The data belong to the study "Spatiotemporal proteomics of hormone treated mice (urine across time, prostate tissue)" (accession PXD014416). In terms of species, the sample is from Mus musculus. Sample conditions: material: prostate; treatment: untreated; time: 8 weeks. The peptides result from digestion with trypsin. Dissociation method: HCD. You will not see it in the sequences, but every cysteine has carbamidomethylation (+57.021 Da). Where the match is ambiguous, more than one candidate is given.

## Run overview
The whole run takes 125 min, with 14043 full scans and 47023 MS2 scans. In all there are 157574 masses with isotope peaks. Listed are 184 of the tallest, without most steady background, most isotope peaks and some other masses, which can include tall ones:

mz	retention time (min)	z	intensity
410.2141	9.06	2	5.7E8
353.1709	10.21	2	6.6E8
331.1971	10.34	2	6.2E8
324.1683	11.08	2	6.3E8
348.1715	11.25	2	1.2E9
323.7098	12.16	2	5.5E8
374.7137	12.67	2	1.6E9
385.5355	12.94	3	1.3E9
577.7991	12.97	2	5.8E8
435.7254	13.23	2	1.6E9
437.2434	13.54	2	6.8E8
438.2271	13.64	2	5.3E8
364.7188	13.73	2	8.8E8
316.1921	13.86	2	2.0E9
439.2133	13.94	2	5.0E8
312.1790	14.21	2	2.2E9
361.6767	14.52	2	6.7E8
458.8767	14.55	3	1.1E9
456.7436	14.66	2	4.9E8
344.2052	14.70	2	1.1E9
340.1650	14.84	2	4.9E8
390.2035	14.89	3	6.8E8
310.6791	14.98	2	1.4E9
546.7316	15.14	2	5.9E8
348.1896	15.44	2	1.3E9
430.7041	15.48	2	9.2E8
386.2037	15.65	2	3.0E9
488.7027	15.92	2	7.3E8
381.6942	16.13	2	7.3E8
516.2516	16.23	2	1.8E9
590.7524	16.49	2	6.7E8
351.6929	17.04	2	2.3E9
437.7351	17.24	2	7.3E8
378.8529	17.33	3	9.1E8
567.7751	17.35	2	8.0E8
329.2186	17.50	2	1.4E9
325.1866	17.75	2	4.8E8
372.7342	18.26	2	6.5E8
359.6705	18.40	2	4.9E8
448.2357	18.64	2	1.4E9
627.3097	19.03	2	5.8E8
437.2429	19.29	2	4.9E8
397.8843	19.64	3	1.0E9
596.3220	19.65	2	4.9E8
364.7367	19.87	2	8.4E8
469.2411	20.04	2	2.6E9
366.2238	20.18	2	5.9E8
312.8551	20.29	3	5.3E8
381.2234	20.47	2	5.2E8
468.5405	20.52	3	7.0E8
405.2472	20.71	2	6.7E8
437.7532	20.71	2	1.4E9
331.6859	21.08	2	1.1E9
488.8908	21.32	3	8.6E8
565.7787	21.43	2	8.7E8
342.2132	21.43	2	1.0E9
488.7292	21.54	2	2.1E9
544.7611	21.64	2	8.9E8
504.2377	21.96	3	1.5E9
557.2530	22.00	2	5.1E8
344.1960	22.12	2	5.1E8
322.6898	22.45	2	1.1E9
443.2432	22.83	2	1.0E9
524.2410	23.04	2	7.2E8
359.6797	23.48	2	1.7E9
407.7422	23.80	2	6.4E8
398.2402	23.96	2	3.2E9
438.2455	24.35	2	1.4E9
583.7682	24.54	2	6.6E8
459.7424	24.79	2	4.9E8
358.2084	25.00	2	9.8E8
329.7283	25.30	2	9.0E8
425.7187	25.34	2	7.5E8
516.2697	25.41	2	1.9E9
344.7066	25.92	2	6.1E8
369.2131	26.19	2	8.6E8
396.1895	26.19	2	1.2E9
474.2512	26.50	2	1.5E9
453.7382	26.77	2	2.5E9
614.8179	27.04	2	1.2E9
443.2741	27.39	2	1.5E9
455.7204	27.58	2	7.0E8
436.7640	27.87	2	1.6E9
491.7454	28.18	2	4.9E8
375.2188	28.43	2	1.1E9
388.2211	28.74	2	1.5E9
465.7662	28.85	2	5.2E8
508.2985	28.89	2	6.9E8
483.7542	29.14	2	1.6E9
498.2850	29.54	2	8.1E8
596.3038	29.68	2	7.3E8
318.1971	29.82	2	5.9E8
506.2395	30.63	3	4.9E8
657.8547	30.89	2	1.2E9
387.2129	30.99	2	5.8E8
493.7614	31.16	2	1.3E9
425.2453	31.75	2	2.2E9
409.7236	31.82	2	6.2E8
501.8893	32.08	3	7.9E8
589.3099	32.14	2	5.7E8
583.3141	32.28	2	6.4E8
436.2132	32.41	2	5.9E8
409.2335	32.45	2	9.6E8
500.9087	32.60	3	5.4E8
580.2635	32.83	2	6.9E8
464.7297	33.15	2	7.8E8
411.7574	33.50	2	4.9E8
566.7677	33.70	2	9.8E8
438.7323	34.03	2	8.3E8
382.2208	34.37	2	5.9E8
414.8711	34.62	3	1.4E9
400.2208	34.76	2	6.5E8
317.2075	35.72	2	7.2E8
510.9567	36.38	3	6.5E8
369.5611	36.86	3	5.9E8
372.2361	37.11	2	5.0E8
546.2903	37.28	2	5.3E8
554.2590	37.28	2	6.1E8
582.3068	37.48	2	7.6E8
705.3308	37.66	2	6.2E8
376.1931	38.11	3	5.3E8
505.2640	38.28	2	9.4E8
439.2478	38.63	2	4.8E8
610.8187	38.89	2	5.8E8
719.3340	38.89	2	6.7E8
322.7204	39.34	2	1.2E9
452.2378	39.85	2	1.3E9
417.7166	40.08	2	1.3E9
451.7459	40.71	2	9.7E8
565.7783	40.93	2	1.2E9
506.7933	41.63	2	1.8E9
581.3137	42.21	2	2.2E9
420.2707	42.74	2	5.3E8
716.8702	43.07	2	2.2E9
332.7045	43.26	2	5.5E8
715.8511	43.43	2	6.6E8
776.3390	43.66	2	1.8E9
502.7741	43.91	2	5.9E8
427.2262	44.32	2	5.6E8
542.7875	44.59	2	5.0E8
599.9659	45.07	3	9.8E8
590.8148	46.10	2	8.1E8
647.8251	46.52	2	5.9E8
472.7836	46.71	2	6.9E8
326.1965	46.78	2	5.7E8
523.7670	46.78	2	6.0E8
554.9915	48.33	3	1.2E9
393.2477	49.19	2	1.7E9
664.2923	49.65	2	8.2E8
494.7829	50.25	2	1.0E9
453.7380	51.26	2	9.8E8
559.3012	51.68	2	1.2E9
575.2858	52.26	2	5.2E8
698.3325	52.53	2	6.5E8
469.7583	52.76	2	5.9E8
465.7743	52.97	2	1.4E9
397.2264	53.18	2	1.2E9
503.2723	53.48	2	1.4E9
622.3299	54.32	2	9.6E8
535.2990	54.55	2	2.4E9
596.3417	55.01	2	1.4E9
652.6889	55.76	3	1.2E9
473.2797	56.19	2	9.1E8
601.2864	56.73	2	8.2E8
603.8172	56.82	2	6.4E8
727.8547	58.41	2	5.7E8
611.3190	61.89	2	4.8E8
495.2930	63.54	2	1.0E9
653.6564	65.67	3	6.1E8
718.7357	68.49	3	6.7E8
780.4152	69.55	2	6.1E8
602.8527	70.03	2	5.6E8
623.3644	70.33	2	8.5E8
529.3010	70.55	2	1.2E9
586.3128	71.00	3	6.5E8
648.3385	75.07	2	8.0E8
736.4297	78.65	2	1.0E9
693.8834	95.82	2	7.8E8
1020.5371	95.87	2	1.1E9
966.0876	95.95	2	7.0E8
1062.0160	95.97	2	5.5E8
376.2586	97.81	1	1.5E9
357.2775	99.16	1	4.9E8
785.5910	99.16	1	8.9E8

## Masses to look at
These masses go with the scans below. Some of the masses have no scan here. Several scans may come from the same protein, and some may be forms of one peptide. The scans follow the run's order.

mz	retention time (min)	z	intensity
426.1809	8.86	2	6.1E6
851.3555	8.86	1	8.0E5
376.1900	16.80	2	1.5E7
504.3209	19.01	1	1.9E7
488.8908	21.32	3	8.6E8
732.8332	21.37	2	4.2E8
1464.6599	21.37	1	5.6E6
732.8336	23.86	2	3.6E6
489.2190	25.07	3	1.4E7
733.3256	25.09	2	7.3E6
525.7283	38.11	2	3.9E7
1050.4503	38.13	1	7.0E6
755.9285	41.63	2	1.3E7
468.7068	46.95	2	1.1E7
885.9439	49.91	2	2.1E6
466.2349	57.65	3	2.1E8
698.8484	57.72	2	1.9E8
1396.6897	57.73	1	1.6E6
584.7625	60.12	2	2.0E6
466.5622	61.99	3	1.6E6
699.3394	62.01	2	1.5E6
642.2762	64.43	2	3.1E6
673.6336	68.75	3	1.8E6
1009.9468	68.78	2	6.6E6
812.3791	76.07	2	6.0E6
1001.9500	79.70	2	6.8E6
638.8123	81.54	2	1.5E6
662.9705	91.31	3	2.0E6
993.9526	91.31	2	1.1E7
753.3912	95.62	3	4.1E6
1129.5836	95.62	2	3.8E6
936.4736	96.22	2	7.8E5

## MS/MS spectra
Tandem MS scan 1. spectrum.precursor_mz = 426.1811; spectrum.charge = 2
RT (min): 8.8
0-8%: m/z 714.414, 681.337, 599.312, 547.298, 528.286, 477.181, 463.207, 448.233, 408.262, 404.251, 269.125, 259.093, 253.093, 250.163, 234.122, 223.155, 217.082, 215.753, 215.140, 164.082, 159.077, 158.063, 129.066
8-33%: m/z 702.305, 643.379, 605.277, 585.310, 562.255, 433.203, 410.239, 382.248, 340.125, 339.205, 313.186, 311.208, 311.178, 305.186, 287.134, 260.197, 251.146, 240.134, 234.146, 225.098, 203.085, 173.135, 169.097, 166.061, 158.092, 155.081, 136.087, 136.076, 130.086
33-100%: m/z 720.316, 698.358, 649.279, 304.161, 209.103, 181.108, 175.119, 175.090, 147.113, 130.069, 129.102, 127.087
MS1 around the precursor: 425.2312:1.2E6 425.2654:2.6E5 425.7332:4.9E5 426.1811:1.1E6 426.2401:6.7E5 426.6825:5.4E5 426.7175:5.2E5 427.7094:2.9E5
Match: MASEEER
Chance of being right: 99%
Annotated peaks: [(158.092, "y1-NH3"), (175.090, "a2"), (175.119, "y1"), (203.085, "b2"), (287.134, "y2-NH3"), (304.161, "y2"), (433.203, "y3"), (649.279, "y5"), (702.305, "y6-H2O"), (720.316, "y6")]

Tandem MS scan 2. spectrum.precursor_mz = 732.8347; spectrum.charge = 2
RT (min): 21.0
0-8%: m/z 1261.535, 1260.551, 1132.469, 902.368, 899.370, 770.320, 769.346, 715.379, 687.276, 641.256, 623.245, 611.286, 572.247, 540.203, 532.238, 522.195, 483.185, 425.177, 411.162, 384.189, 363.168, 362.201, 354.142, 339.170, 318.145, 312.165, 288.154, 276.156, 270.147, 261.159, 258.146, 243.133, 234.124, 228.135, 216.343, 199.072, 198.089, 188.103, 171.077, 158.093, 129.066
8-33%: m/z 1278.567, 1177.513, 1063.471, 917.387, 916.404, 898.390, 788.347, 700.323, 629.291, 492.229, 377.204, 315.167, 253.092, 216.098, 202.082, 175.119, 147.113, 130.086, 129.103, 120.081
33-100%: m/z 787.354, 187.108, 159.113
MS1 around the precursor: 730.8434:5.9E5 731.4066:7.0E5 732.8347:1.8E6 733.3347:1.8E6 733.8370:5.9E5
Match: SVTNFESAHDTEK
Chance of being right: 99%
Annotated peaks: [(120.081, "immonium F"), (129.103, "y1-H2O"), (130.086, "y1-NH3"), (147.113, "y1"), (159.113, "a2"), (187.108, "b2"), (188.103, "int TN-CO"), (198.089, "int TN-H2O"), (216.098, "int TN"), (253.092, "int HD"), (258.146, "y2-H2O"), (270.147, "b3-H2O"), (276.156, "y2"), (288.154, "b3"), (315.167, "int VTN"), (354.142, "int HDT"), (363.168, "int TNF"), (377.204, "y3"), (384.189, "b4-H2O"), (411.162, "int SAHD"), (425.177, "int ESAH"), (483.185, "int HDTE"), (492.229, "y4"), (532.238, "y9(2+)"), (611.286, "y5-H2O"), (629.291, "y5"), (700.323, "y6"), (769.346, "y7-H2O"), (770.320, "y7-NH3"), (787.354, "y7"), (898.390, "y8-H2O"), (899.370, "y8-NH3"), (916.404, "y8"), (1063.471, "y9"), (1177.513, "y10"), (1260.551, "y11-H2O"), (1261.535, "y11-NH3"), (1278.567, "y11")]

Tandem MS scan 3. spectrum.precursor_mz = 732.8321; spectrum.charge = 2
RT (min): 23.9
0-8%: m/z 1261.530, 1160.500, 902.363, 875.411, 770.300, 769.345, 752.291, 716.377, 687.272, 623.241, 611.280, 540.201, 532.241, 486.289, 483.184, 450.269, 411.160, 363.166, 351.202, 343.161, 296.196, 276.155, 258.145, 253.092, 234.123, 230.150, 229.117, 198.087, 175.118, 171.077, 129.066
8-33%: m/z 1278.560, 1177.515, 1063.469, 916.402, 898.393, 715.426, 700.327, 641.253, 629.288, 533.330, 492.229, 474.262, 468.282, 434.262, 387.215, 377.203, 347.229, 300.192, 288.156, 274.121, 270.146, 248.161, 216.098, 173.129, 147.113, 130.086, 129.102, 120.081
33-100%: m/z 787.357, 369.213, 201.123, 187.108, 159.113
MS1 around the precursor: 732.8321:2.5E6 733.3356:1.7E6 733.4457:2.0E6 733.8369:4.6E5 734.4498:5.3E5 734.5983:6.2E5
Same precursor as scan 2, but 3 min later. Shared peaks include scan 2's y5, y6, y7, y8, y9, y9(2+), y10 and y11.
Match: SVTNFESAHDTEK
Chance of being right: 99%
Annotated peaks: [(120.081, "immonium F"), (129.102, "y1-H2O"), (130.086, "y1-NH3"), (147.113, "y1"), (159.113, "a2"), (173.129, "int VT-CO"), (187.108, "b2"), (198.087, "int TN-H2O"), (201.123, "int VT"), (216.098, "int TN"), (253.092, "int HD"), (258.145, "y2-H2O"), (270.146, "b3-H2O"), (276.155, "y2"), (288.156, "b3"), (363.166, "int TNF"), (377.203, "y3"), (411.160, "int SAHD"), (483.184, "int HDTE"), (492.229, "y4"), (532.241, "y9(2+)"), (611.280, "y5-H2O"), (629.288, "y5"), (700.327, "y6"), (769.345, "y7-H2O"), (787.357, "y7"), (898.393, "y8-H2O"), (916.402, "y8"), (1063.469, "y9"), (1177.515, "y10"), (1261.530, "y11-NH3"), (1278.560, "y11")]

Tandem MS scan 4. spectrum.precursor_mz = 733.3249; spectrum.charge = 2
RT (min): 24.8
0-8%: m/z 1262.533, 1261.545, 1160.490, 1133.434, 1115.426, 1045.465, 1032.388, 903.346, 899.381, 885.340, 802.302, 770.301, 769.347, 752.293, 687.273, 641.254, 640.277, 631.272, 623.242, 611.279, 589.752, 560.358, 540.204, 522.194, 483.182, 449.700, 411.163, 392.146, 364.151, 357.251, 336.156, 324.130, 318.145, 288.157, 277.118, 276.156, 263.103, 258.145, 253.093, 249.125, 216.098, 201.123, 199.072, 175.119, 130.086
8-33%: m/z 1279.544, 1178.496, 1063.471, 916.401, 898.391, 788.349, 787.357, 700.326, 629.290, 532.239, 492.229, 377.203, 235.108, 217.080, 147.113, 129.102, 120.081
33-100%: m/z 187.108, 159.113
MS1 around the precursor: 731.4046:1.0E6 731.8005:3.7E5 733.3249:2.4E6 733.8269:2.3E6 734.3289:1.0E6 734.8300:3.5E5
Relative to scan 2, this peptide measures about 0.98 Da heavier. The peaks in common include scan 2's y3, y4, y5, y6, y7, y8, y9 and y9(2+). Shifted by that mass: that scan's y10 to 1178.496, y11 to 1279.544.
Match: SVTN[Deamidated]FESAHDTEK
Chance of being right: 99%
Annotated peaks: [(120.081, "immonium F"), (129.102, "y1-H2O"), (130.086, "y1-NH3"), (147.113, "y1"), (159.113, "a2"), (187.108, "b2"), (199.072, "int TN[Deamidated]-H2O"), (201.123, "int VT"), (217.080, "int TN[Deamidated]"), (235.108, "int N[Deamidated]F-CO"), (249.125, "int FE-CO"), (253.093, "int HD"), (258.145, "y2-H2O"), (263.103, "int N[Deamidated]F"), (276.156, "y2"), (277.118, "int FE"), (288.157, "b3"), (324.130, "int AHD"), (364.151, "int TN[Deamidated]F"), (377.203, "y3"), (392.146, "int N[Deamidated]FE"), (411.163, "int SAHD"), (449.700, "y8-H2O(2+)"), (483.182, "int HDTE"), (492.229, "y4"), (532.239, "y9(2+)"), (589.752, "y10(2+)"), (611.279, "y5-H2O"), (629.290, "y5"), (631.272, "y11-H2O(2+)"), (640.277, "y11(2+)"), (700.326, "y6"), (769.347, "y7-H2O"), (787.357, "y7"), (898.391, "y8-H2O"), (899.381, "y8-NH3"), (916.401, "y8"), (1045.465, "y9-H2O"), (1063.471, "y9"), (1160.490, "y10-H2O"), (1178.496, "y10"), (1261.545, "y11-H2O"), (1279.544, "y11")]

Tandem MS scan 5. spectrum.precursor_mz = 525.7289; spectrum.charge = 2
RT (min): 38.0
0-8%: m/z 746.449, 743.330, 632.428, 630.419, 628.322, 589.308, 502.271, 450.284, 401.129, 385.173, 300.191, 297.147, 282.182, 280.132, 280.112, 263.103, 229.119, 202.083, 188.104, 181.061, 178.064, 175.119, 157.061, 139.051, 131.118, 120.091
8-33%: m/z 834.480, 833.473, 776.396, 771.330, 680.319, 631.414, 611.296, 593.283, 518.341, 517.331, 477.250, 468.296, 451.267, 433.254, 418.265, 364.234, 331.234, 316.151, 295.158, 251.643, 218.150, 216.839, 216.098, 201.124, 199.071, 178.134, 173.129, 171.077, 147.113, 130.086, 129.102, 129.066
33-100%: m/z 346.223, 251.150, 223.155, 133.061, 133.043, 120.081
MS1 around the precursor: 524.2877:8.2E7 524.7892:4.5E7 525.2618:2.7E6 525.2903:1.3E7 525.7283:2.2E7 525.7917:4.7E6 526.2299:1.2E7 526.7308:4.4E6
Match: HILSCCFN
Chance of being right: 99%
Annotated peaks: [(120.081, "immonium F"), (133.043, "immonium C(cam)"), (133.061, "y1"), (173.129, "int LS-CO"), (201.124, "int LS"), (223.155, "a2"), (251.150, "b2"), (263.103, "y2-NH3"), (280.132, "y2"), (297.147, "b5-H2O(2+)"), (346.223, "b3-H2O"), (364.234, "b3"), (433.254, "b4-H2O"), (451.267, "b4"), (593.283, "b5-H2O"), (611.296, "b5"), (743.330, "a6"), (771.330, "b6")]

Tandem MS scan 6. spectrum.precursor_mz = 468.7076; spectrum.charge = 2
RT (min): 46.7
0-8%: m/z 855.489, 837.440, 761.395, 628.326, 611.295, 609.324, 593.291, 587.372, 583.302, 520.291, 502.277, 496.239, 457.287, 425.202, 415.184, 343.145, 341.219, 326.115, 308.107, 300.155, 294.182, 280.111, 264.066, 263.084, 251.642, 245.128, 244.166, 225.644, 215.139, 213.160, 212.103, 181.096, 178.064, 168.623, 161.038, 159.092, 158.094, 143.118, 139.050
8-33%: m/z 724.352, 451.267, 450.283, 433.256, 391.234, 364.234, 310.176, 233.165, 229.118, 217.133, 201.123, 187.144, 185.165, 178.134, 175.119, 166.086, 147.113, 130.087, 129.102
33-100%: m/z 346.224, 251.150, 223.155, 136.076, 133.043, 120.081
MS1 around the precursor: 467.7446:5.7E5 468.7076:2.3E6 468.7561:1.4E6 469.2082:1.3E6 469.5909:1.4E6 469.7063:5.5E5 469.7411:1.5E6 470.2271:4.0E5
Compared with scan 5, the neutral mass is about 114.04 Da lighter. Shared peaks include that scan's b2, b3, b4 and b5. Shifted by that mass: scan 5's y2 to 166.086 (y1 here).
Match: HILSCCF
Chance of being right: 95%
Annotated peaks: [(120.081, "immonium F"), (133.043, "immonium C(cam)"), (166.086, "y1"), (201.123, "int LS"), (217.133, "b4-H2O(2+)"), (223.155, "a2"), (251.150, "b2"), (308.107, "y2-H2O"), (326.115, "y2"), (346.224, "b3-H2O"), (364.234, "b3"), (433.256, "b4-H2O"), (451.267, "b4"), (583.302, "a5"), (593.291, "b5-H2O"), (611.295, "b5")]

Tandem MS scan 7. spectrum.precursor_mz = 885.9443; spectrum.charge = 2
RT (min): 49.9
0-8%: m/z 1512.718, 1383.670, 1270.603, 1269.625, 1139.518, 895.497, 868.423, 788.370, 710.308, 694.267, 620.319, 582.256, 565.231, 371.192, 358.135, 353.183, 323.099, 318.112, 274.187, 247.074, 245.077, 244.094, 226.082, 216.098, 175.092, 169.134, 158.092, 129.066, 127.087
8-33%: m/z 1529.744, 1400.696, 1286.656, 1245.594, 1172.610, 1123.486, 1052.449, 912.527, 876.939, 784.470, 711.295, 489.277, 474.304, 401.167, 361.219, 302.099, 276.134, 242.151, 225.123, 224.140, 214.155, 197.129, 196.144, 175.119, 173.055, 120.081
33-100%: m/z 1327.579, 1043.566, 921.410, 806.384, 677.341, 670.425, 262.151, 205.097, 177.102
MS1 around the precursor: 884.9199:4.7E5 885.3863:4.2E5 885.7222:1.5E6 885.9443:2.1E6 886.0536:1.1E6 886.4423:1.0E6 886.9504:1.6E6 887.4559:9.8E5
Match: QLENNEMQNPVLVSR
Chance of being right: 99%
Annotated peaks: [(158.092, "y1-NH3"), (169.134, "int PV-CO"), (175.119, "y1"), (197.129, "int PV"), (214.155, "a2"), (216.098, "int EN-CO"), (224.140, "b2-H2O"), (225.123, "b2-NH3"), (226.082, "int EN-H2O"), (242.151, "b2"), (244.094, "int EN"), (262.151, "y2"), (353.183, "b3-H2O"), (358.135, "int ENN"), (361.219, "y3"), (371.192, "b3"), (474.304, "y4"), (582.256, "b5-NH3"), (670.425, "y6"), (710.308, "b6-H2O"), (711.295, "b6-NH3"), (784.470, "y7"), (876.939, "precursor-H2O(2+)"), (895.497, "y8-NH3"), (912.527, "y8"), (1043.566, "y9"), (1172.610, "y10"), (1269.625, "y11-NH3"), (1286.656, "y11"), (1383.670, "y12-NH3"), (1400.696, "y12"), (1512.718, "y13-NH3"), (1529.744, "y13")]

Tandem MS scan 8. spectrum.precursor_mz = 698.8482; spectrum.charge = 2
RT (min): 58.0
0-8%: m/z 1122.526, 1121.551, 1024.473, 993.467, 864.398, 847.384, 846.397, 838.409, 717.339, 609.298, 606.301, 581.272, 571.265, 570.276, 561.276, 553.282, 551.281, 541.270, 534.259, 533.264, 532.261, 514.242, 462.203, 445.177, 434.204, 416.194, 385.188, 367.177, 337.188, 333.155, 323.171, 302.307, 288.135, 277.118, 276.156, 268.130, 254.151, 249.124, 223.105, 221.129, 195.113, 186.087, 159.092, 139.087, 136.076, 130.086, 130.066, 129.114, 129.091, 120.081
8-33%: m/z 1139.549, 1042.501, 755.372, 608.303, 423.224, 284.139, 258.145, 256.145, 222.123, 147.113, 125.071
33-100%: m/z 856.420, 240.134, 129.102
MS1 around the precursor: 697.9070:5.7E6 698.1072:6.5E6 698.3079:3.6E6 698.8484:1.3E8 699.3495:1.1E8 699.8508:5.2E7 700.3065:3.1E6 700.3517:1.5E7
Match: EKPWTFGQFEK
Chance of being right: 99%
Annotated peaks: [(120.081, "immonium F"), (129.102, "y1-H2O"), (130.086, "y1-NH3"), (147.113, "y1"), (159.092, "immonium W"), (186.087, "int GQ"), (221.129, "int TF-CO"), (240.134, "b2-H2O"), (249.124, "int TF"), (256.145, "int PW-CO"), (258.145, "b2"), (276.156, "y2"), (277.118, "int FE"), (284.139, "int PW"), (288.135, "int WT"), (333.155, "int FGQ"), (337.188, "b3-H2O"), (367.177, "int PWT-H2O"), (385.188, "int PWT"), (423.224, "y3"), (434.204, "int TFGQ"), (534.259, "y4-NH3"), (551.281, "y4"), (561.276, "b9(2+)"), (570.276, "y9(2+)"), (608.303, "y5"), (717.339, "int PWTFGQ"), (755.372, "y6"), (838.409, "y7-H2O"), (856.420, "y7"), (1042.501, "y8"), (1121.551, "b9"), (1122.526, "y9-NH3"), (1139.549, "y9")]

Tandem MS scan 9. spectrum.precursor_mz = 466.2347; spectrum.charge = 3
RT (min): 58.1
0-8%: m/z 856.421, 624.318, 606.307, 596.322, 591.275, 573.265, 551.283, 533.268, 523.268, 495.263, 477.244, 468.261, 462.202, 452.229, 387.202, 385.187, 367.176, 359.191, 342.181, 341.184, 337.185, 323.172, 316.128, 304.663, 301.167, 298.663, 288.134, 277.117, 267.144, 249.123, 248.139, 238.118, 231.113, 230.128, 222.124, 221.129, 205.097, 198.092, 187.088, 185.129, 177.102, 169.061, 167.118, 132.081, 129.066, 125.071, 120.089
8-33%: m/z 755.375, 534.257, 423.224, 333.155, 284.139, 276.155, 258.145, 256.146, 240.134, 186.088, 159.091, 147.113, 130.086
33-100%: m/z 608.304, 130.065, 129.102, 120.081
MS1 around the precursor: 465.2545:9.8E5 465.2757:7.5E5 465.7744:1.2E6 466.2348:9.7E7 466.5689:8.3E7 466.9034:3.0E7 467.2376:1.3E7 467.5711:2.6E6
Same neutral mass as scan 8, at another charge and at about the same time. Recurring here: scan 8's b2, y1, y2, y3, y4, y5, y6 and y7.
Match: EKPWTFGQFEK
Chance of being right: 99%
Annotated peaks: [(120.081, "immonium F"), (129.102, "y1-H2O"), (130.086, "y1-NH3"), (147.113, "y1"), (159.091, "immonium W"), (177.102, "int FG-CO"), (186.088, "int GQ"), (205.097, "int FG"), (221.129, "int TF-CO"), (231.113, "int TF-H2O"), (240.134, "b2-H2O"), (249.123, "int TF"), (256.146, "int PW-CO"), (258.145, "b2"), (276.155, "y2"), (277.117, "int FE"), (284.139, "int PW"), (288.134, "int WT"), (333.155, "int FGQ"), (337.185, "b3-H2O"), (367.176, "int PWT-H2O"), (385.187, "int PWT"), (423.224, "y3"), (462.202, "int GQFE"), (523.268, "b4-H2O"), (533.268, "y4-H2O"), (534.257, "y4-NH3"), (551.283, "y4"), (591.275, "y5-NH3"), (608.304, "y5"), (624.318, "b5-H2O"), (755.375, "y6"), (856.421, "y7")]

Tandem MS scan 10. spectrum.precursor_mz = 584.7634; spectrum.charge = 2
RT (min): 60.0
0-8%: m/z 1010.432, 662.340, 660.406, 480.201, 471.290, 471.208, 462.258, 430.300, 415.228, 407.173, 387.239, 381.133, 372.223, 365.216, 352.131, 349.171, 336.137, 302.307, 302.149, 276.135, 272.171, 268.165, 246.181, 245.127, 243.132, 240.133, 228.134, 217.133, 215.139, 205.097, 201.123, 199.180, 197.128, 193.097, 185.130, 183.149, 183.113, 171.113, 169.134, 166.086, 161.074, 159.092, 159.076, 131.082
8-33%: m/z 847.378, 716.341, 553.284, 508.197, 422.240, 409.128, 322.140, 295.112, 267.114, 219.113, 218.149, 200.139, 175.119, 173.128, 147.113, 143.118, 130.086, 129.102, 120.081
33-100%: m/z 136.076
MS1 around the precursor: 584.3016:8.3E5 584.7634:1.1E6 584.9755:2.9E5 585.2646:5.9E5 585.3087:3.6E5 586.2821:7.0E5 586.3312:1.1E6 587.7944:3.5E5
Match: TGYMYMGFAK
Chance of being right: 99%
Annotated peaks: [(120.081, "immonium F"), (129.102, "y1-H2O"), (130.086, "y1-NH3"), (131.082, "a2"), (136.076, "immonium Y"), (147.113, "y1"), (159.076, "b2"), (200.139, "y2-H2O"), (201.123, "y2-NH3"), (205.097, "int GF"), (218.149, "y2"), (219.113, "int FA"), (267.114, "int YM-CO"), (276.135, "int GFA"), (295.112, "int YM"), (322.140, "b3"), (336.137, "int MGF"), (352.131, "int GYM"), (365.216, "y3"), (407.173, "int MGFA"), (422.240, "y4"), (553.284, "y5"), (716.341, "y6"), (847.378, "y7"), (1010.432, "y8")]

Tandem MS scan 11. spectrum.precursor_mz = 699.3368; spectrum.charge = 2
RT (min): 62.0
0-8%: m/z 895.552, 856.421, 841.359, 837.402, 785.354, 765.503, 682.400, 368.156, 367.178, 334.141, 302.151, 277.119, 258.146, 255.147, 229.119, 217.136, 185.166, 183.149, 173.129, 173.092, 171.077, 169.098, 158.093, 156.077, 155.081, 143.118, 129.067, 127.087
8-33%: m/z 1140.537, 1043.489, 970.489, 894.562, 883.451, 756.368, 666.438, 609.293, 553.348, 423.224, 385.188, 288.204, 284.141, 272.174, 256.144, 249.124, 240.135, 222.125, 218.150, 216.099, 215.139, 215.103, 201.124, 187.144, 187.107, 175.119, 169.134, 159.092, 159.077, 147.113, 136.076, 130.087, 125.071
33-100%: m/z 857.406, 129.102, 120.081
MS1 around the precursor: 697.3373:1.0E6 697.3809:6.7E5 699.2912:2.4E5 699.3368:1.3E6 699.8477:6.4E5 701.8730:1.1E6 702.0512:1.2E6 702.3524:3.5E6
Against scan 9, this peptide measures about 0.98 Da heavier. Shared peaks include that scan's b2, y1 and y3. Shifted by that mass: scan 9's y5 to 609.293, y6 to 756.368, y7 to 857.406.
Match: EKPWTFGQ[Deamidated]FEK
Chance of being right: 98%
Annotated peaks: [(120.081, "immonium F"), (129.102, "y1-H2O"), (130.087, "y1-NH3"), (147.113, "y1"), (159.092, "immonium W"), (240.135, "b2-H2O"), (258.146, "b2"), (334.141, "int FGQ[Deamidated]"), (367.178, "int PWT-H2O"), (385.188, "int PWT"), (423.224, "y3"), (609.293, "y5"), (756.368, "y6"), (857.406, "y7"), (1043.489, "y8"), (1140.537, "y9")]

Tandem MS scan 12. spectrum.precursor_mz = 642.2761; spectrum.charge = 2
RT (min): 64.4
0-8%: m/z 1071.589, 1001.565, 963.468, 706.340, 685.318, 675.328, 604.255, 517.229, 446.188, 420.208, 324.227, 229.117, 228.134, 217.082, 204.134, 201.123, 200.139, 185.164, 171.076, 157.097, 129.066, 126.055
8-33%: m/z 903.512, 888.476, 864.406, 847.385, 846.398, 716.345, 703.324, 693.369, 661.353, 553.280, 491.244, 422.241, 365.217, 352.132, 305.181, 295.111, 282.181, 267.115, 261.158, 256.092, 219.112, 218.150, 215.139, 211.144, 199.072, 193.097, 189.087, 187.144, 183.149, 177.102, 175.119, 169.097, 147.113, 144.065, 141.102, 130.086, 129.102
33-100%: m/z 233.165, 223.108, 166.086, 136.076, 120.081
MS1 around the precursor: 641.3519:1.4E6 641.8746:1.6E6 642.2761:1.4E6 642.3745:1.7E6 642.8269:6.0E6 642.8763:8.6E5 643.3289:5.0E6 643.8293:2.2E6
Against scan 10, the neutral mass is about 115.03 Da heavier. The peaks in common include scan 10's y1, y2, y3, y4, y5, y6 and y7.
Match: DTGYMYMGFAK
Chance of being right: 99%
Annotated peaks: [(120.081, "immonium F"), (129.102, "y1-H2O"), (130.086, "y1-NH3"), (136.076, "immonium Y"), (147.113, "y1"), (189.087, "a2"), (199.072, "b2-H2O"), (200.139, "y2-H2O"), (201.123, "y2-NH3"), (217.082, "b2"), (218.150, "y2"), (256.092, "b3-H2O"), (352.132, "int GYM"), (365.217, "y3"), (422.241, "y4"), (553.280, "y5"), (716.345, "y6"), (847.385, "y7")]

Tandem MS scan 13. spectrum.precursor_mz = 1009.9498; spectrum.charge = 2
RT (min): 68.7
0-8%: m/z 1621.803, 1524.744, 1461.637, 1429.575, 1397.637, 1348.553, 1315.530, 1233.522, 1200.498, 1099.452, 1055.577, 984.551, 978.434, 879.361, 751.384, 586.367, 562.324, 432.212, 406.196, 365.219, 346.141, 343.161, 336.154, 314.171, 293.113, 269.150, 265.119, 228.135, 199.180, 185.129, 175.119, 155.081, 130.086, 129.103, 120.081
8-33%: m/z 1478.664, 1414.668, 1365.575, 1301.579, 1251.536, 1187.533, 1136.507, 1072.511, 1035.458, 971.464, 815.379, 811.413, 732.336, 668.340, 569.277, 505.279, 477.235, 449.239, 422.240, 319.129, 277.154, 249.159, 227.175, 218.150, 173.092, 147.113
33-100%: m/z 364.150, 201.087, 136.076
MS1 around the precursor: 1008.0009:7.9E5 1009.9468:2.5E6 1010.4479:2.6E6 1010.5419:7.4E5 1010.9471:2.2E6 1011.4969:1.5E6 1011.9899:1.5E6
Compared with scan 12, this peptide measures about 735.35 Da heavier. Recurring here: that scan's y1, y2, y3 and y4.
Match: AEYILNDTGYM[Oxidation]YM[Oxidation]GFAK
Chance of being right: 99%
Annotated peaks: [(120.081, "immonium F"), (129.103, "y1-H2O"), (130.086, "y1-NH3"), (136.076, "immonium Y"), (147.113, "y1"), (173.092, "a2"), (199.180, "int IL-CO"), (201.087, "b2"), (218.150, "y2"), (227.175, "int IL"), (228.135, "int LN"), (249.159, "int YI-CO"), (265.119, "int EY-CO"), (277.154, "int YI"), (293.113, "int EY"), (336.154, "a3"), (343.161, "int LND"), (346.141, "b3-H2O"), (364.150, "b3"), (365.219, "y3"), (406.196, "int EYI"), (422.240, "y4"), (449.239, "a4"), (477.235, "b4"), (505.279, "y5-CH4SO"), (569.277, "y5"), (668.340, "y6-CH4SO"), (732.336, "y6"), (815.379, "y7-CH4SO"), (978.434, "y8-CH4SO"), (1035.458, "y9-CH4SO"), (1099.452, "y9"), (1136.507, "y10-CH4SO"), (1200.498, "y10"), (1251.536, "y11-CH4SO"), (1315.530, "y11"), (1365.575, "y12-CH4SO"), (1429.575, "y12"), (1478.664, "y13-CH4SO")]

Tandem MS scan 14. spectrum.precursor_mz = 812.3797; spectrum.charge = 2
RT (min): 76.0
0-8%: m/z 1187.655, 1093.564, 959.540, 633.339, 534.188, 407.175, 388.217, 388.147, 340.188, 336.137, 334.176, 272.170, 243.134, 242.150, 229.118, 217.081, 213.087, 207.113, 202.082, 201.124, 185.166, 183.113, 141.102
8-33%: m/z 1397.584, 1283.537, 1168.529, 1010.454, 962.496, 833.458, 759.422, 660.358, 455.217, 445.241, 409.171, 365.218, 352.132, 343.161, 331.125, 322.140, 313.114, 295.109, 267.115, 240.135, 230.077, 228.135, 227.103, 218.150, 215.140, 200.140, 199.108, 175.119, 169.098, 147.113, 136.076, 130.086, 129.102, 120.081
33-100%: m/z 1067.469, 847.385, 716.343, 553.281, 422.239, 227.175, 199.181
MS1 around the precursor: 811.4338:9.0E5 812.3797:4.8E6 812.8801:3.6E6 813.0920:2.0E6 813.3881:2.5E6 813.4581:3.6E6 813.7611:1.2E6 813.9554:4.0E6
Against scan 12, this peptide measures about 340.21 Da heavier. Recurring here: that scan's y1, y2, y3, y4, y5, y6 and y7.
Match: ILNDTGYMYMGFAK
Chance of being right: 99%
Annotated peaks: [(120.081, "immonium F"), (129.102, "y1-H2O"), (130.086, "y1-NH3"), (136.076, "immonium Y"), (147.113, "y1"), (199.181, "a2"), (200.140, "y2-H2O"), (201.124, "y2-NH3"), (202.082, "int ND-CO"), (217.081, "int DT"), (218.150, "y2"), (227.175, "b2"), (228.135, "int LN"), (230.077, "int ND"), (267.115, "int YM-CO"), (295.109, "int YM"), (313.114, "int NDT-H2O"), (322.140, "int TGY"), (331.125, "int NDT"), (336.137, "int MGF"), (343.161, "int LND"), (352.132, "int GYM"), (365.218, "y3"), (388.147, "int NDTG"), (407.175, "int MGFA"), (422.239, "y4"), (553.281, "y5"), (716.343, "y6"), (847.385, "y7"), (1010.454, "y8"), (1067.469, "y9"), (1283.537, "y11"), (1397.584, "y12")]

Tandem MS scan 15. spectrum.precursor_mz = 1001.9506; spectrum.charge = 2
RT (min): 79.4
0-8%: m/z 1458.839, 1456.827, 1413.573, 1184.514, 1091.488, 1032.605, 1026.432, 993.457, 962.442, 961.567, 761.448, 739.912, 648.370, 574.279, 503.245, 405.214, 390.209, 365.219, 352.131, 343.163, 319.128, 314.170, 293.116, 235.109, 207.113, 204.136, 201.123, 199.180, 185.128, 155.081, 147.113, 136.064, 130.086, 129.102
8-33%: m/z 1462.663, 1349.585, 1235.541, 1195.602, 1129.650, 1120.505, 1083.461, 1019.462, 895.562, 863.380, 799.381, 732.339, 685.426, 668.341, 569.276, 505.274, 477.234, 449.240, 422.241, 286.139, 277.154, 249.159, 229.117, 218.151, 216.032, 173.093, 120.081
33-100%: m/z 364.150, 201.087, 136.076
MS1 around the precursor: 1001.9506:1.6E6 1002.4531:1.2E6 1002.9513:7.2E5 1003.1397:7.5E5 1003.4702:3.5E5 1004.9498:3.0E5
Relative to scan 13, this peptide measures about 16.00 Da lighter. The peaks in common include that scan's b3, b4, y1, y2, y3, y4, y5 and y6. Shifted by that mass: scan 13's y9 to 1083.461, y10 to 1184.514, y12 to 1413.573.
Match: AEYILNDTGYMYM[Oxidation]GFAK
Chance of being right: 99%
Annotated peaks: [(120.081, "immonium F"), (129.102, "y1-H2O"), (130.086, "y1-NH3"), (136.076, "immonium Y"), (147.113, "y1"), (173.093, "a2"), (201.087, "b2"), (201.123, "y2-NH3"), (218.151, "y2"), (249.159, "int YI-CO"), (277.154, "int YI"), (293.116, "int EY"), (343.163, "int LND"), (352.131, "int GYM"), (364.150, "b3"), (365.219, "y3"), (405.214, "y4-NH3"), (422.241, "y4"), (449.240, "a4"), (477.234, "b4"), (505.274, "y5-CH4SO"), (569.276, "y5"), (668.341, "y6-CH4SO"), (732.339, "y6"), (799.381, "y7-CH4SO"), (863.380, "y7"), (962.442, "y8-CH4SO"), (1019.462, "y9-CH4SO"), (1083.461, "y9"), (1184.514, "y10"), (1235.541, "y11-CH4SO"), (1349.585, "y12-CH4SO"), (1413.573, "y12"), (1462.663, "y13-CH4SO")]

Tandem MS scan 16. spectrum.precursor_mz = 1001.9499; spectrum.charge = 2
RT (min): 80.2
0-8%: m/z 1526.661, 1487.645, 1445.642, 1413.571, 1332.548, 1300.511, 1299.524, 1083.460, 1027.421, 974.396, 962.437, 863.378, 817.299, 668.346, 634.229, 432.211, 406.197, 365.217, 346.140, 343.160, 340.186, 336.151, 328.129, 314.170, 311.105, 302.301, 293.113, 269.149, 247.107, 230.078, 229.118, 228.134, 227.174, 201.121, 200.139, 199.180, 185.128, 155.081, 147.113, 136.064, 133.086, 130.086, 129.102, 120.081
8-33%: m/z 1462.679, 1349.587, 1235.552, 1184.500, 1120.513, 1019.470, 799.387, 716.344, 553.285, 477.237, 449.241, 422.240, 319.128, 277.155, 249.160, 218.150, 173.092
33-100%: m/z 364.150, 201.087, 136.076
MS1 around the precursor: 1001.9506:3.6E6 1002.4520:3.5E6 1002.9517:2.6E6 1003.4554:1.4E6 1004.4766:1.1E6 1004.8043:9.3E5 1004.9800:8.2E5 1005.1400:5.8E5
The same precursor as scan 15. A modification may sit on another residue here, which would move the fragments between the two sites. Recurring here: scan 15's y1, y2, y3, y4, y7, y9, y10 and y12.
Match: AEYILNDTGYM[Oxidation]YMGFAK
Chance of being right: 99%
Annotated peaks: [(120.081, "immonium F"), (129.102, "y1-H2O"), (130.086, "y1-NH3"), (136.076, "immonium Y"), (147.113, "y1"), (173.092, "a2"), (199.180, "int IL-CO"), (200.139, "y2-H2O"), (201.087, "b2"), (201.121, "y2-NH3"), (218.150, "y2"), (227.174, "int IL"), (228.134, "int LN"), (230.078, "int ND"), (249.160, "int YI-CO"), (277.155, "int YI"), (293.113, "int EY"), (311.105, "int YM[Oxidation]"), (336.151, "a3"), (343.160, "int LND"), (346.140, "b3-H2O"), (364.150, "b3"), (365.217, "y3"), (406.197, "int EYI"), (422.240, "y4"), (449.241, "a4"), (477.237, "b4"), (553.285, "y5"), (716.344, "y6"), (863.378, "y7"), (962.437, "y8-CH4SO"), (1019.470, "y9-CH4SO"), (1083.460, "y9"), (1120.513, "y10-CH4SO"), (1184.500, "y10"), (1299.524, "y11"), (1349.587, "y12-CH4SO"), (1413.571, "y12"), (1526.661, "y13")]

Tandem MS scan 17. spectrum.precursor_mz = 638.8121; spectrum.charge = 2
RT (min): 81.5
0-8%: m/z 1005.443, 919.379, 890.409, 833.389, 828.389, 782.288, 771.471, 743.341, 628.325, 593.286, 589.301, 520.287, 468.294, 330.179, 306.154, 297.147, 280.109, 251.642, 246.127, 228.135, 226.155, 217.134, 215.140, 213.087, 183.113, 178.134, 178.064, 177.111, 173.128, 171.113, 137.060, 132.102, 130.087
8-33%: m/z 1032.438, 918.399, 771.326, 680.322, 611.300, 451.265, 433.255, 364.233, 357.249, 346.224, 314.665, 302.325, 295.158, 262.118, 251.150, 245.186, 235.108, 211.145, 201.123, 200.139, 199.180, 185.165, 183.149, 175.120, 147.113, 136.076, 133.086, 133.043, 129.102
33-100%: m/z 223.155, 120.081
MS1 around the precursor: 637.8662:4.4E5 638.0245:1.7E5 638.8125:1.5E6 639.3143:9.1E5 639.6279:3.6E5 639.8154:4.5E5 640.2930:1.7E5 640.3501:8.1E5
Relative to scan 5, the neutral mass is about 226.17 Da heavier. Recurring here: scan 5's b2, b3, b4, b5 and b6.
Match: HILSCCFNLL
Chance of being right: 99%
Annotated peaks: [(120.081, "immonium F"), (132.102, "y1"), (133.043, "immonium C(cam)"), (173.128, "int LS-CO"), (183.113, "int LS-H2O"), (200.139, "int NL-CO"), (201.123, "int LS"), (223.155, "a2"), (228.135, "int NL"), (245.186, "y2"), (251.150, "b2"), (262.118, "int FN"), (297.147, "b5-H2O(2+)"), (306.154, "b5(2+)"), (346.224, "b3-H2O"), (364.233, "b3"), (433.255, "b4-H2O"), (451.265, "b4"), (593.286, "b5-H2O"), (611.300, "b5"), (771.326, "b6"), (918.399, "b7"), (1032.438, "b8")]

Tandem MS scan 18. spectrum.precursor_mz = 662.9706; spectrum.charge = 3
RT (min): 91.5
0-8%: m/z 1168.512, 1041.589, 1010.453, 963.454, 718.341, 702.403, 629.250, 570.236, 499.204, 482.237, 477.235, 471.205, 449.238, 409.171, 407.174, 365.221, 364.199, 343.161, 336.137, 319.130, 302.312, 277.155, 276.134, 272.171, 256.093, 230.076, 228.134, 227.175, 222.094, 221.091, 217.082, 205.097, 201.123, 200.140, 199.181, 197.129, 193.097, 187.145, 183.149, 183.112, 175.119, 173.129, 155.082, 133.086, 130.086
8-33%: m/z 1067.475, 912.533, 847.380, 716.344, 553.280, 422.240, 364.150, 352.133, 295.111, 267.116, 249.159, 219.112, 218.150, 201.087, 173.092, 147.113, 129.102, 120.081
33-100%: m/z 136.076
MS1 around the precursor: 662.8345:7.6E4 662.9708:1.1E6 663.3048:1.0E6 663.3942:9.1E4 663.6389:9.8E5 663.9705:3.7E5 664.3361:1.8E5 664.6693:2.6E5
Relative to scan 16, the neutral mass is about 16.00 Da lighter. Shared peaks include that scan's b3, b4, y1, y2, y3, y4, y5 and y6. Moved by the same mass: scan 16's y7 to 847.380, y9 to 1067.475, y10 to 1168.512.
Match: AEYILNDTGYMYMGFAK
Chance of being right: 99%
Annotated peaks: [(120.081, "immonium F"), (129.102, "y1-H2O"), (130.086, "y1-NH3"), (136.076, "immonium Y"), (147.113, "y1"), (173.092, "a2"), (183.112, "y3(2+)"), (193.097, "int GY-CO"), (199.181, "int IL-CO"), (200.140, "y2-H2O"), (201.087, "b2"), (201.123, "y2-NH3"), (205.097, "int GF"), (217.082, "int DT"), (218.150, "y2"), (219.112, "int FA"), (221.091, "int GY"), (227.175, "int IL"), (228.134, "int LN"), (230.076, "int ND"), (249.159, "int YI-CO"), (267.116, "int YM-CO"), (276.134, "int GFA"), (277.155, "int YI"), (295.111, "int YM"), (336.137, "int MGF"), (343.161, "int LND"), (352.133, "int GYM"), (364.150, "b3"), (365.221, "y3"), (407.174, "int MGFA"), (422.240, "y4"), (449.238, "a4"), (477.235, "b4"), (499.204, "int YMGF"), (553.280, "y5"), (716.344, "y6"), (847.380, "y7"), (1010.453, "y8"), (1067.475, "y9"), (1168.512, "y10")]

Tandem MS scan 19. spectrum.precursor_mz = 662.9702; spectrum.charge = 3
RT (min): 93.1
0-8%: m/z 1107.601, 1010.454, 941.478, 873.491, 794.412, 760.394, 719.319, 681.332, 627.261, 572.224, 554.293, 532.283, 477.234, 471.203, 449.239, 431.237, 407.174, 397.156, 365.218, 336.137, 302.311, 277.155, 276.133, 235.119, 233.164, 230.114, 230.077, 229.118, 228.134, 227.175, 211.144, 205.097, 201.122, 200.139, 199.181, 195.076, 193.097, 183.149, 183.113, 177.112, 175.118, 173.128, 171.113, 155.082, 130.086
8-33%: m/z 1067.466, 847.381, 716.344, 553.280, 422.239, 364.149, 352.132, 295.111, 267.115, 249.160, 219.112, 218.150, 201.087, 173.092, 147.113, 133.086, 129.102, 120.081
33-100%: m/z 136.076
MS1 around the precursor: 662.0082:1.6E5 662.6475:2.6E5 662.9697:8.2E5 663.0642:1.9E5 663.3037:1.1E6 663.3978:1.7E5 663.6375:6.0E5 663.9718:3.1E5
The same precursor as scan 18, but 2 min later. Shared peaks include scan 18's y3, y3(2+), y4, y5, y6, y7, y8 and y9.
Match: AEYILNDTGYMYMGFAK
Chance of being right: 99%
Annotated peaks: [(120.081, "immonium F"), (129.102, "y1-H2O"), (130.086, "y1-NH3"), (136.076, "immonium Y"), (147.113, "y1"), (173.092, "a2"), (183.113, "y3(2+)"), (199.181, "int IL-CO"), (200.139, "y2-H2O"), (201.087, "b2"), (201.122, "y2-NH3"), (205.097, "int GF"), (218.150, "y2"), (219.112, "int FA"), (227.175, "int IL"), (228.134, "int LN"), (230.077, "int ND"), (249.160, "int YI-CO"), (267.115, "int YM-CO"), (276.133, "int GFA"), (277.155, "int YI"), (295.111, "int YM"), (336.137, "int MGF"), (352.132, "int GYM"), (364.149, "b3"), (365.218, "y3"), (407.174, "int MGFA"), (422.239, "y4"), (449.239, "a4"), (477.234, "b4"), (553.280, "y5"), (716.344, "y6"), (847.381, "y7"), (1010.454, "y8"), (1067.466, "y9")]

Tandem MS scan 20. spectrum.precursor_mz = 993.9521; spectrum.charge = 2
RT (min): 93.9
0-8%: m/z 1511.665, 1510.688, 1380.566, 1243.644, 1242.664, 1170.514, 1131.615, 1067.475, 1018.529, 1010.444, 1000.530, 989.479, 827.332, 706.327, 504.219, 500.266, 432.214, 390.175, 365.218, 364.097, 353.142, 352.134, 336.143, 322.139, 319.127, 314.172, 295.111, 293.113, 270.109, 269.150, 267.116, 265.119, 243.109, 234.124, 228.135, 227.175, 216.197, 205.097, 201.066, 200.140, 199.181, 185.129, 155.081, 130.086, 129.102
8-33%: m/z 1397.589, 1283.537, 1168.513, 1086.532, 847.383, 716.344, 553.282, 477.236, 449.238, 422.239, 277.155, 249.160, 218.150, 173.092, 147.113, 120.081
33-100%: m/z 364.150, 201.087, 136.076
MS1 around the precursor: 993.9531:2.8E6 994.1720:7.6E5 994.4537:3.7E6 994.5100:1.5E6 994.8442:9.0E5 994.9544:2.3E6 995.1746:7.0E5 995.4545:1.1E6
The same neutral mass as scan 18, in a different charge state, but 2 min later. Recurring here: scan 18's y3, y4, y5, y6, y7, y8, y9 and y10.
Match: AEYILNDTGYMYMGFAK
Chance of being right: 99%
Annotated peaks: [(120.081, "immonium F"), (129.102, "y1-H2O"), (130.086, "y1-NH3"), (136.076, "immonium Y"), (147.113, "y1"), (173.092, "a2"), (199.181, "int IL-CO"), (200.140, "y2-H2O"), (201.087, "b2"), (205.097, "int GF"), (218.150, "y2"), (227.175, "int IL"), (228.135, "int LN"), (249.160, "int YI-CO"), (265.119, "int EY-CO"), (267.116, "int YM-CO"), (277.155, "int YI"), (293.113, "int EY"), (295.111, "int YM"), (322.139, "int TGY"), (352.134, "int GYM"), (364.150, "b3"), (365.218, "y3"), (422.239, "y4"), (449.238, "a4"), (477.236, "b4"), (553.282, "y5"), (716.344, "y6"), (847.383, "y7"), (1010.444, "y8"), (1067.475, "y9"), (1168.513, "y10"), (1283.537, "y11"), (1380.566, "y12-NH3"), (1397.589, "y12")]

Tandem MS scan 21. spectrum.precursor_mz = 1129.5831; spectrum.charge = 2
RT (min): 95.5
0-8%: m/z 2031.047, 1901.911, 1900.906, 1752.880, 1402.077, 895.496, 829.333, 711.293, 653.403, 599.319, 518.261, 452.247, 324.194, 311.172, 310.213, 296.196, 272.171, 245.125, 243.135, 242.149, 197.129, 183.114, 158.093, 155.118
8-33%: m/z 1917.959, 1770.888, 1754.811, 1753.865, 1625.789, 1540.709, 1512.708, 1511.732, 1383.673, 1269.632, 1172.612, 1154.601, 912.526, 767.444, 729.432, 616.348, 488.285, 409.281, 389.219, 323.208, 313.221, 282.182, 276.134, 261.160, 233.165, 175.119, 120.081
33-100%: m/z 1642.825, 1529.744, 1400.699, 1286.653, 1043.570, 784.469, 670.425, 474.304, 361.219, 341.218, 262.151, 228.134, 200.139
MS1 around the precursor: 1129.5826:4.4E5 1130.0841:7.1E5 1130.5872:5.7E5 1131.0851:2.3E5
Relative to scan 7, the neutral mass is about 487.28 Da heavier. Shared peaks include that scan's y6, y7, y8, y9, y10, y11, y12 and y13. Shifted by that mass: scan 7's b2 to 729.432 (b6 here).
Match: NLLFQLENNEMQNPVLVSR
Chance of being right: 99%
Annotated peaks: [(120.081, "immonium F"), (158.093, "y1-NH3"), (175.119, "y1"), (197.129, "int PV"), (200.139, "a2"), (228.134, "b2"), (233.165, "int LF-CO"), (242.149, "int QL"), (243.135, "int LE"), (245.125, "y2-NH3"), (261.160, "int LF"), (262.151, "y2"), (276.134, "int FQ"), (310.213, "int PVL"), (311.172, "int NPV"), (313.221, "a3"), (323.208, "b3-H2O"), (324.194, "b3-NH3"), (341.218, "b3"), (361.219, "y3"), (389.219, "int LFQ"), (409.281, "int PVLV"), (474.304, "y4"), (488.285, "b4"), (518.261, "int FQLE"), (599.319, "b5-NH3"), (616.348, "b5"), (653.403, "y6-NH3"), (670.425, "y6"), (729.432, "b6"), (767.444, "y7-NH3"), (784.469, "y7"), (895.496, "y8-NH3"), (912.526, "y8"), (1043.570, "y9"), (1154.601, "y10-H2O"), (1172.612, "y10"), (1269.632, "y11-NH3"), (1286.653, "y11"), (1383.673, "y12-NH3"), (1400.699, "y12"), (1511.732, "y13-H2O"), (1512.708, "y13-NH3"), (1529.744, "y13"), (1625.789, "y14-NH3"), (1642.825, "y14"), (1752.880, "y15-H2O"), (1753.865, "y15-NH3"), (1770.888, "y15"), (1900.906, "y16-NH3"), (1901.911, "y16-NH3 isotope"), (1917.959, "y16"), (2031.047, "y17")]

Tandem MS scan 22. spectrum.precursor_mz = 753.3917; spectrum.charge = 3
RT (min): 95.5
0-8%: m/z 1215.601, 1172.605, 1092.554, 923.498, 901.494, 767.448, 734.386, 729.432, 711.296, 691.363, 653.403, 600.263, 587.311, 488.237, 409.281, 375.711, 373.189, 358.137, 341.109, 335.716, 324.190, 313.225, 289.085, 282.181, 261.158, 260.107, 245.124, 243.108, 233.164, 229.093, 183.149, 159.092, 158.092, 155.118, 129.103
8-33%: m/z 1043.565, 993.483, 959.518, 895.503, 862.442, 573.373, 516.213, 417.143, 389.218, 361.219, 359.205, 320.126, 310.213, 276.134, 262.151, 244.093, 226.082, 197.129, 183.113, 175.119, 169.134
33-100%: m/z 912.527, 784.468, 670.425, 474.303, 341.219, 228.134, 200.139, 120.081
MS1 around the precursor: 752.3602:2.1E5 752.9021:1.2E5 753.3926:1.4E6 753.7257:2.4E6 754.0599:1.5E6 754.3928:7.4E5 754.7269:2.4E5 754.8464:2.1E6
The same neutral mass as scan 21, at another charge and at about the same time. Recurring here: scan 21's y2, y3, y4, y6, y7, y8, y9 and y10.
Match: NLLFQLENNEMQNPVLVSR
Chance of being right: 99%
Annotated peaks: [(120.081, "immonium F"), (158.092, "y1-NH3"), (169.134, "int PV-CO"), (175.119, "y1"), (197.129, "int PV"), (200.139, "a2"), (226.082, "int EN-H2O"), (228.134, "b2"), (229.093, "int NN"), (233.164, "int LF-CO"), (243.108, "int QN"), (244.093, "int EN"), (245.124, "y2-NH3"), (260.107, "int MQ"), (261.158, "int LF"), (262.151, "y2"), (276.134, "int FQ"), (310.213, "int PVL"), (313.225, "a3"), (324.190, "b3-NH3"), (335.716, "y6(2+)"), (341.219, "b3"), (358.137, "int ENN"), (361.219, "y3"), (389.218, "int LFQ"), (409.281, "int PVLV"), (474.303, "y4"), (573.373, "y5"), (653.403, "y6-NH3"), (670.425, "y6"), (729.432, "b6"), (767.448, "y7-NH3"), (784.468, "y7"), (895.503, "y8-NH3"), (912.527, "y8"), (1043.565, "y9"), (1172.605, "y10"), (1215.601, "b10")]

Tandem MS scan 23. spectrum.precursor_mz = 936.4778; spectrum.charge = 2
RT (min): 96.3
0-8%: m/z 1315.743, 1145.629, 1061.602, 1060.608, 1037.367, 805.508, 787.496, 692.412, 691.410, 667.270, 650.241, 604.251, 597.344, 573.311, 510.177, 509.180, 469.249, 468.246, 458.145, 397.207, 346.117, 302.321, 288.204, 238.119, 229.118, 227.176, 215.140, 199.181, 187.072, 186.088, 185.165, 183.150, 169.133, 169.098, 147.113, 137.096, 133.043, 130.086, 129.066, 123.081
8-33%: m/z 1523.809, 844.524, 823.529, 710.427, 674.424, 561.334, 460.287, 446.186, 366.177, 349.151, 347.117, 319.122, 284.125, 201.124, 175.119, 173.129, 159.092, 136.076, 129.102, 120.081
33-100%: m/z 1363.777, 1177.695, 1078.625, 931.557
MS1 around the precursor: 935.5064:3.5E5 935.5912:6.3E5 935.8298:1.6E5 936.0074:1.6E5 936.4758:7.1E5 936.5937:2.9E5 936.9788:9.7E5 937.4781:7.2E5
Match: YGQCWVFSGILTTALR
Chance of being right: 99%
Annotated peaks: [(120.081, "immonium F"), (133.043, "immonium C(cam)"), (136.076, "immonium Y"), (159.092, "immonium W"), (175.119, "y1"), (186.088, "int GQ"), (199.181, "int IL-CO"), (215.140, "int LT"), (227.176, "int IL"), (288.204, "y2"), (319.122, "int CW-CO"), (346.117, "int GQC"), (347.117, "int CW"), (349.151, "b3"), (446.186, "int CWV"), (460.287, "y4"), (509.180, "b4"), (561.334, "y5"), (674.424, "y6"), (787.496, "y7"), (844.524, "y8"), (931.557, "y9"), (1060.608, "y10-H2O"), (1061.602, "y10-NH3"), (1078.625, "y10"), (1177.695, "y11"), (1363.777, "y12"), (1523.809, "y13")]

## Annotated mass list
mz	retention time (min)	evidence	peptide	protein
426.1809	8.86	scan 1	MASEEER	Tgm4
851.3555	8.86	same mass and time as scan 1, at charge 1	MASEEER	Tgm4
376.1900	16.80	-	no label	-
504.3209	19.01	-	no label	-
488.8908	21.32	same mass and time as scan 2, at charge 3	SVTNFESAHDTEK	Tgm4
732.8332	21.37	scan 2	SVTNFESAHDTEK	Tgm4
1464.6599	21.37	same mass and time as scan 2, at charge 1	SVTNFESAHDTEK	Tgm4
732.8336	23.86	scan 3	SVTNFESAHDTEK	Tgm4
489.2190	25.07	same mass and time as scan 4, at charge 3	SVTN[Deamidated]FESAHDTEK	Tgm4
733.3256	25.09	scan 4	SVTN[Deamidated]FESAHDTEK	Tgm4
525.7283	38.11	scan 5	HILSCCFN	Tgm4
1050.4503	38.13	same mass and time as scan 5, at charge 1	HILSCCFN	Tgm4
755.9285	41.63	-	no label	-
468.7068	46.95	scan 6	HILSCCF	Tgm4
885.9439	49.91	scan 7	QLENNEMQNPVLVSR	Tgm4
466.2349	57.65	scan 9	EKPWTFGQFEK	Tgm4
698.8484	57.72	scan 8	EKPWTFGQFEK	Tgm4
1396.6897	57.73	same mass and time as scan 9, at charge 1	EKPWTFGQFEK	Tgm4
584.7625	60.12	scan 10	TGYMYMGFAK	Tgm4
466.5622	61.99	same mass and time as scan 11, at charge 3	EKPWTFGQ[Deamidated]FEK	Tgm4
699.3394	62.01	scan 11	EKPWTFGQ[Deamidated]FEK	Tgm4
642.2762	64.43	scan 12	DTGYMYMGFAK	Tgm4
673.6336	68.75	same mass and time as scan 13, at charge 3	AEYILNDTGYM[Oxidation]YM[Oxidation]GFAK	Tgm4
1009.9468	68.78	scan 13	AEYILNDTGYM[Oxidation]YM[Oxidation]GFAK	Tgm4
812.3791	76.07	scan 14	ILNDTGYMYMGFAK	Tgm4
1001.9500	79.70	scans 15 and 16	AEYILNDTGYM[Oxidation]YMGFAK	Tgm4
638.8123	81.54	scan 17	HILSCCFNLL	Tgm4
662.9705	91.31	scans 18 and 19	AEYILNDTGYMYMGFAK	Tgm4
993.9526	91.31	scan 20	AEYILNDTGYMYMGFAK	Tgm4
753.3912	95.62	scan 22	NLLFQLENNEMQNPVLVSR	Tgm4
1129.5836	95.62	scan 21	NLLFQLENNEMQNPVLVSR	Tgm4
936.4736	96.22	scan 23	YGQCWVFSGILTTALR	Tgm4

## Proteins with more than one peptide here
- Scans 1, 2, 3, 4, 5, 6, 7, 8, 9, 10, 11, 12, 13, 14, 15, 16, 17, 18, 19, 20, 21, 22 and 23: 13 peptides of Protein-glutamine gamma-glutamyltransferase 4 (Tgm4, Q8BZH1). These scans cover residues 139-162, 166-202, 252-267 and 275-287 of its 670 residues.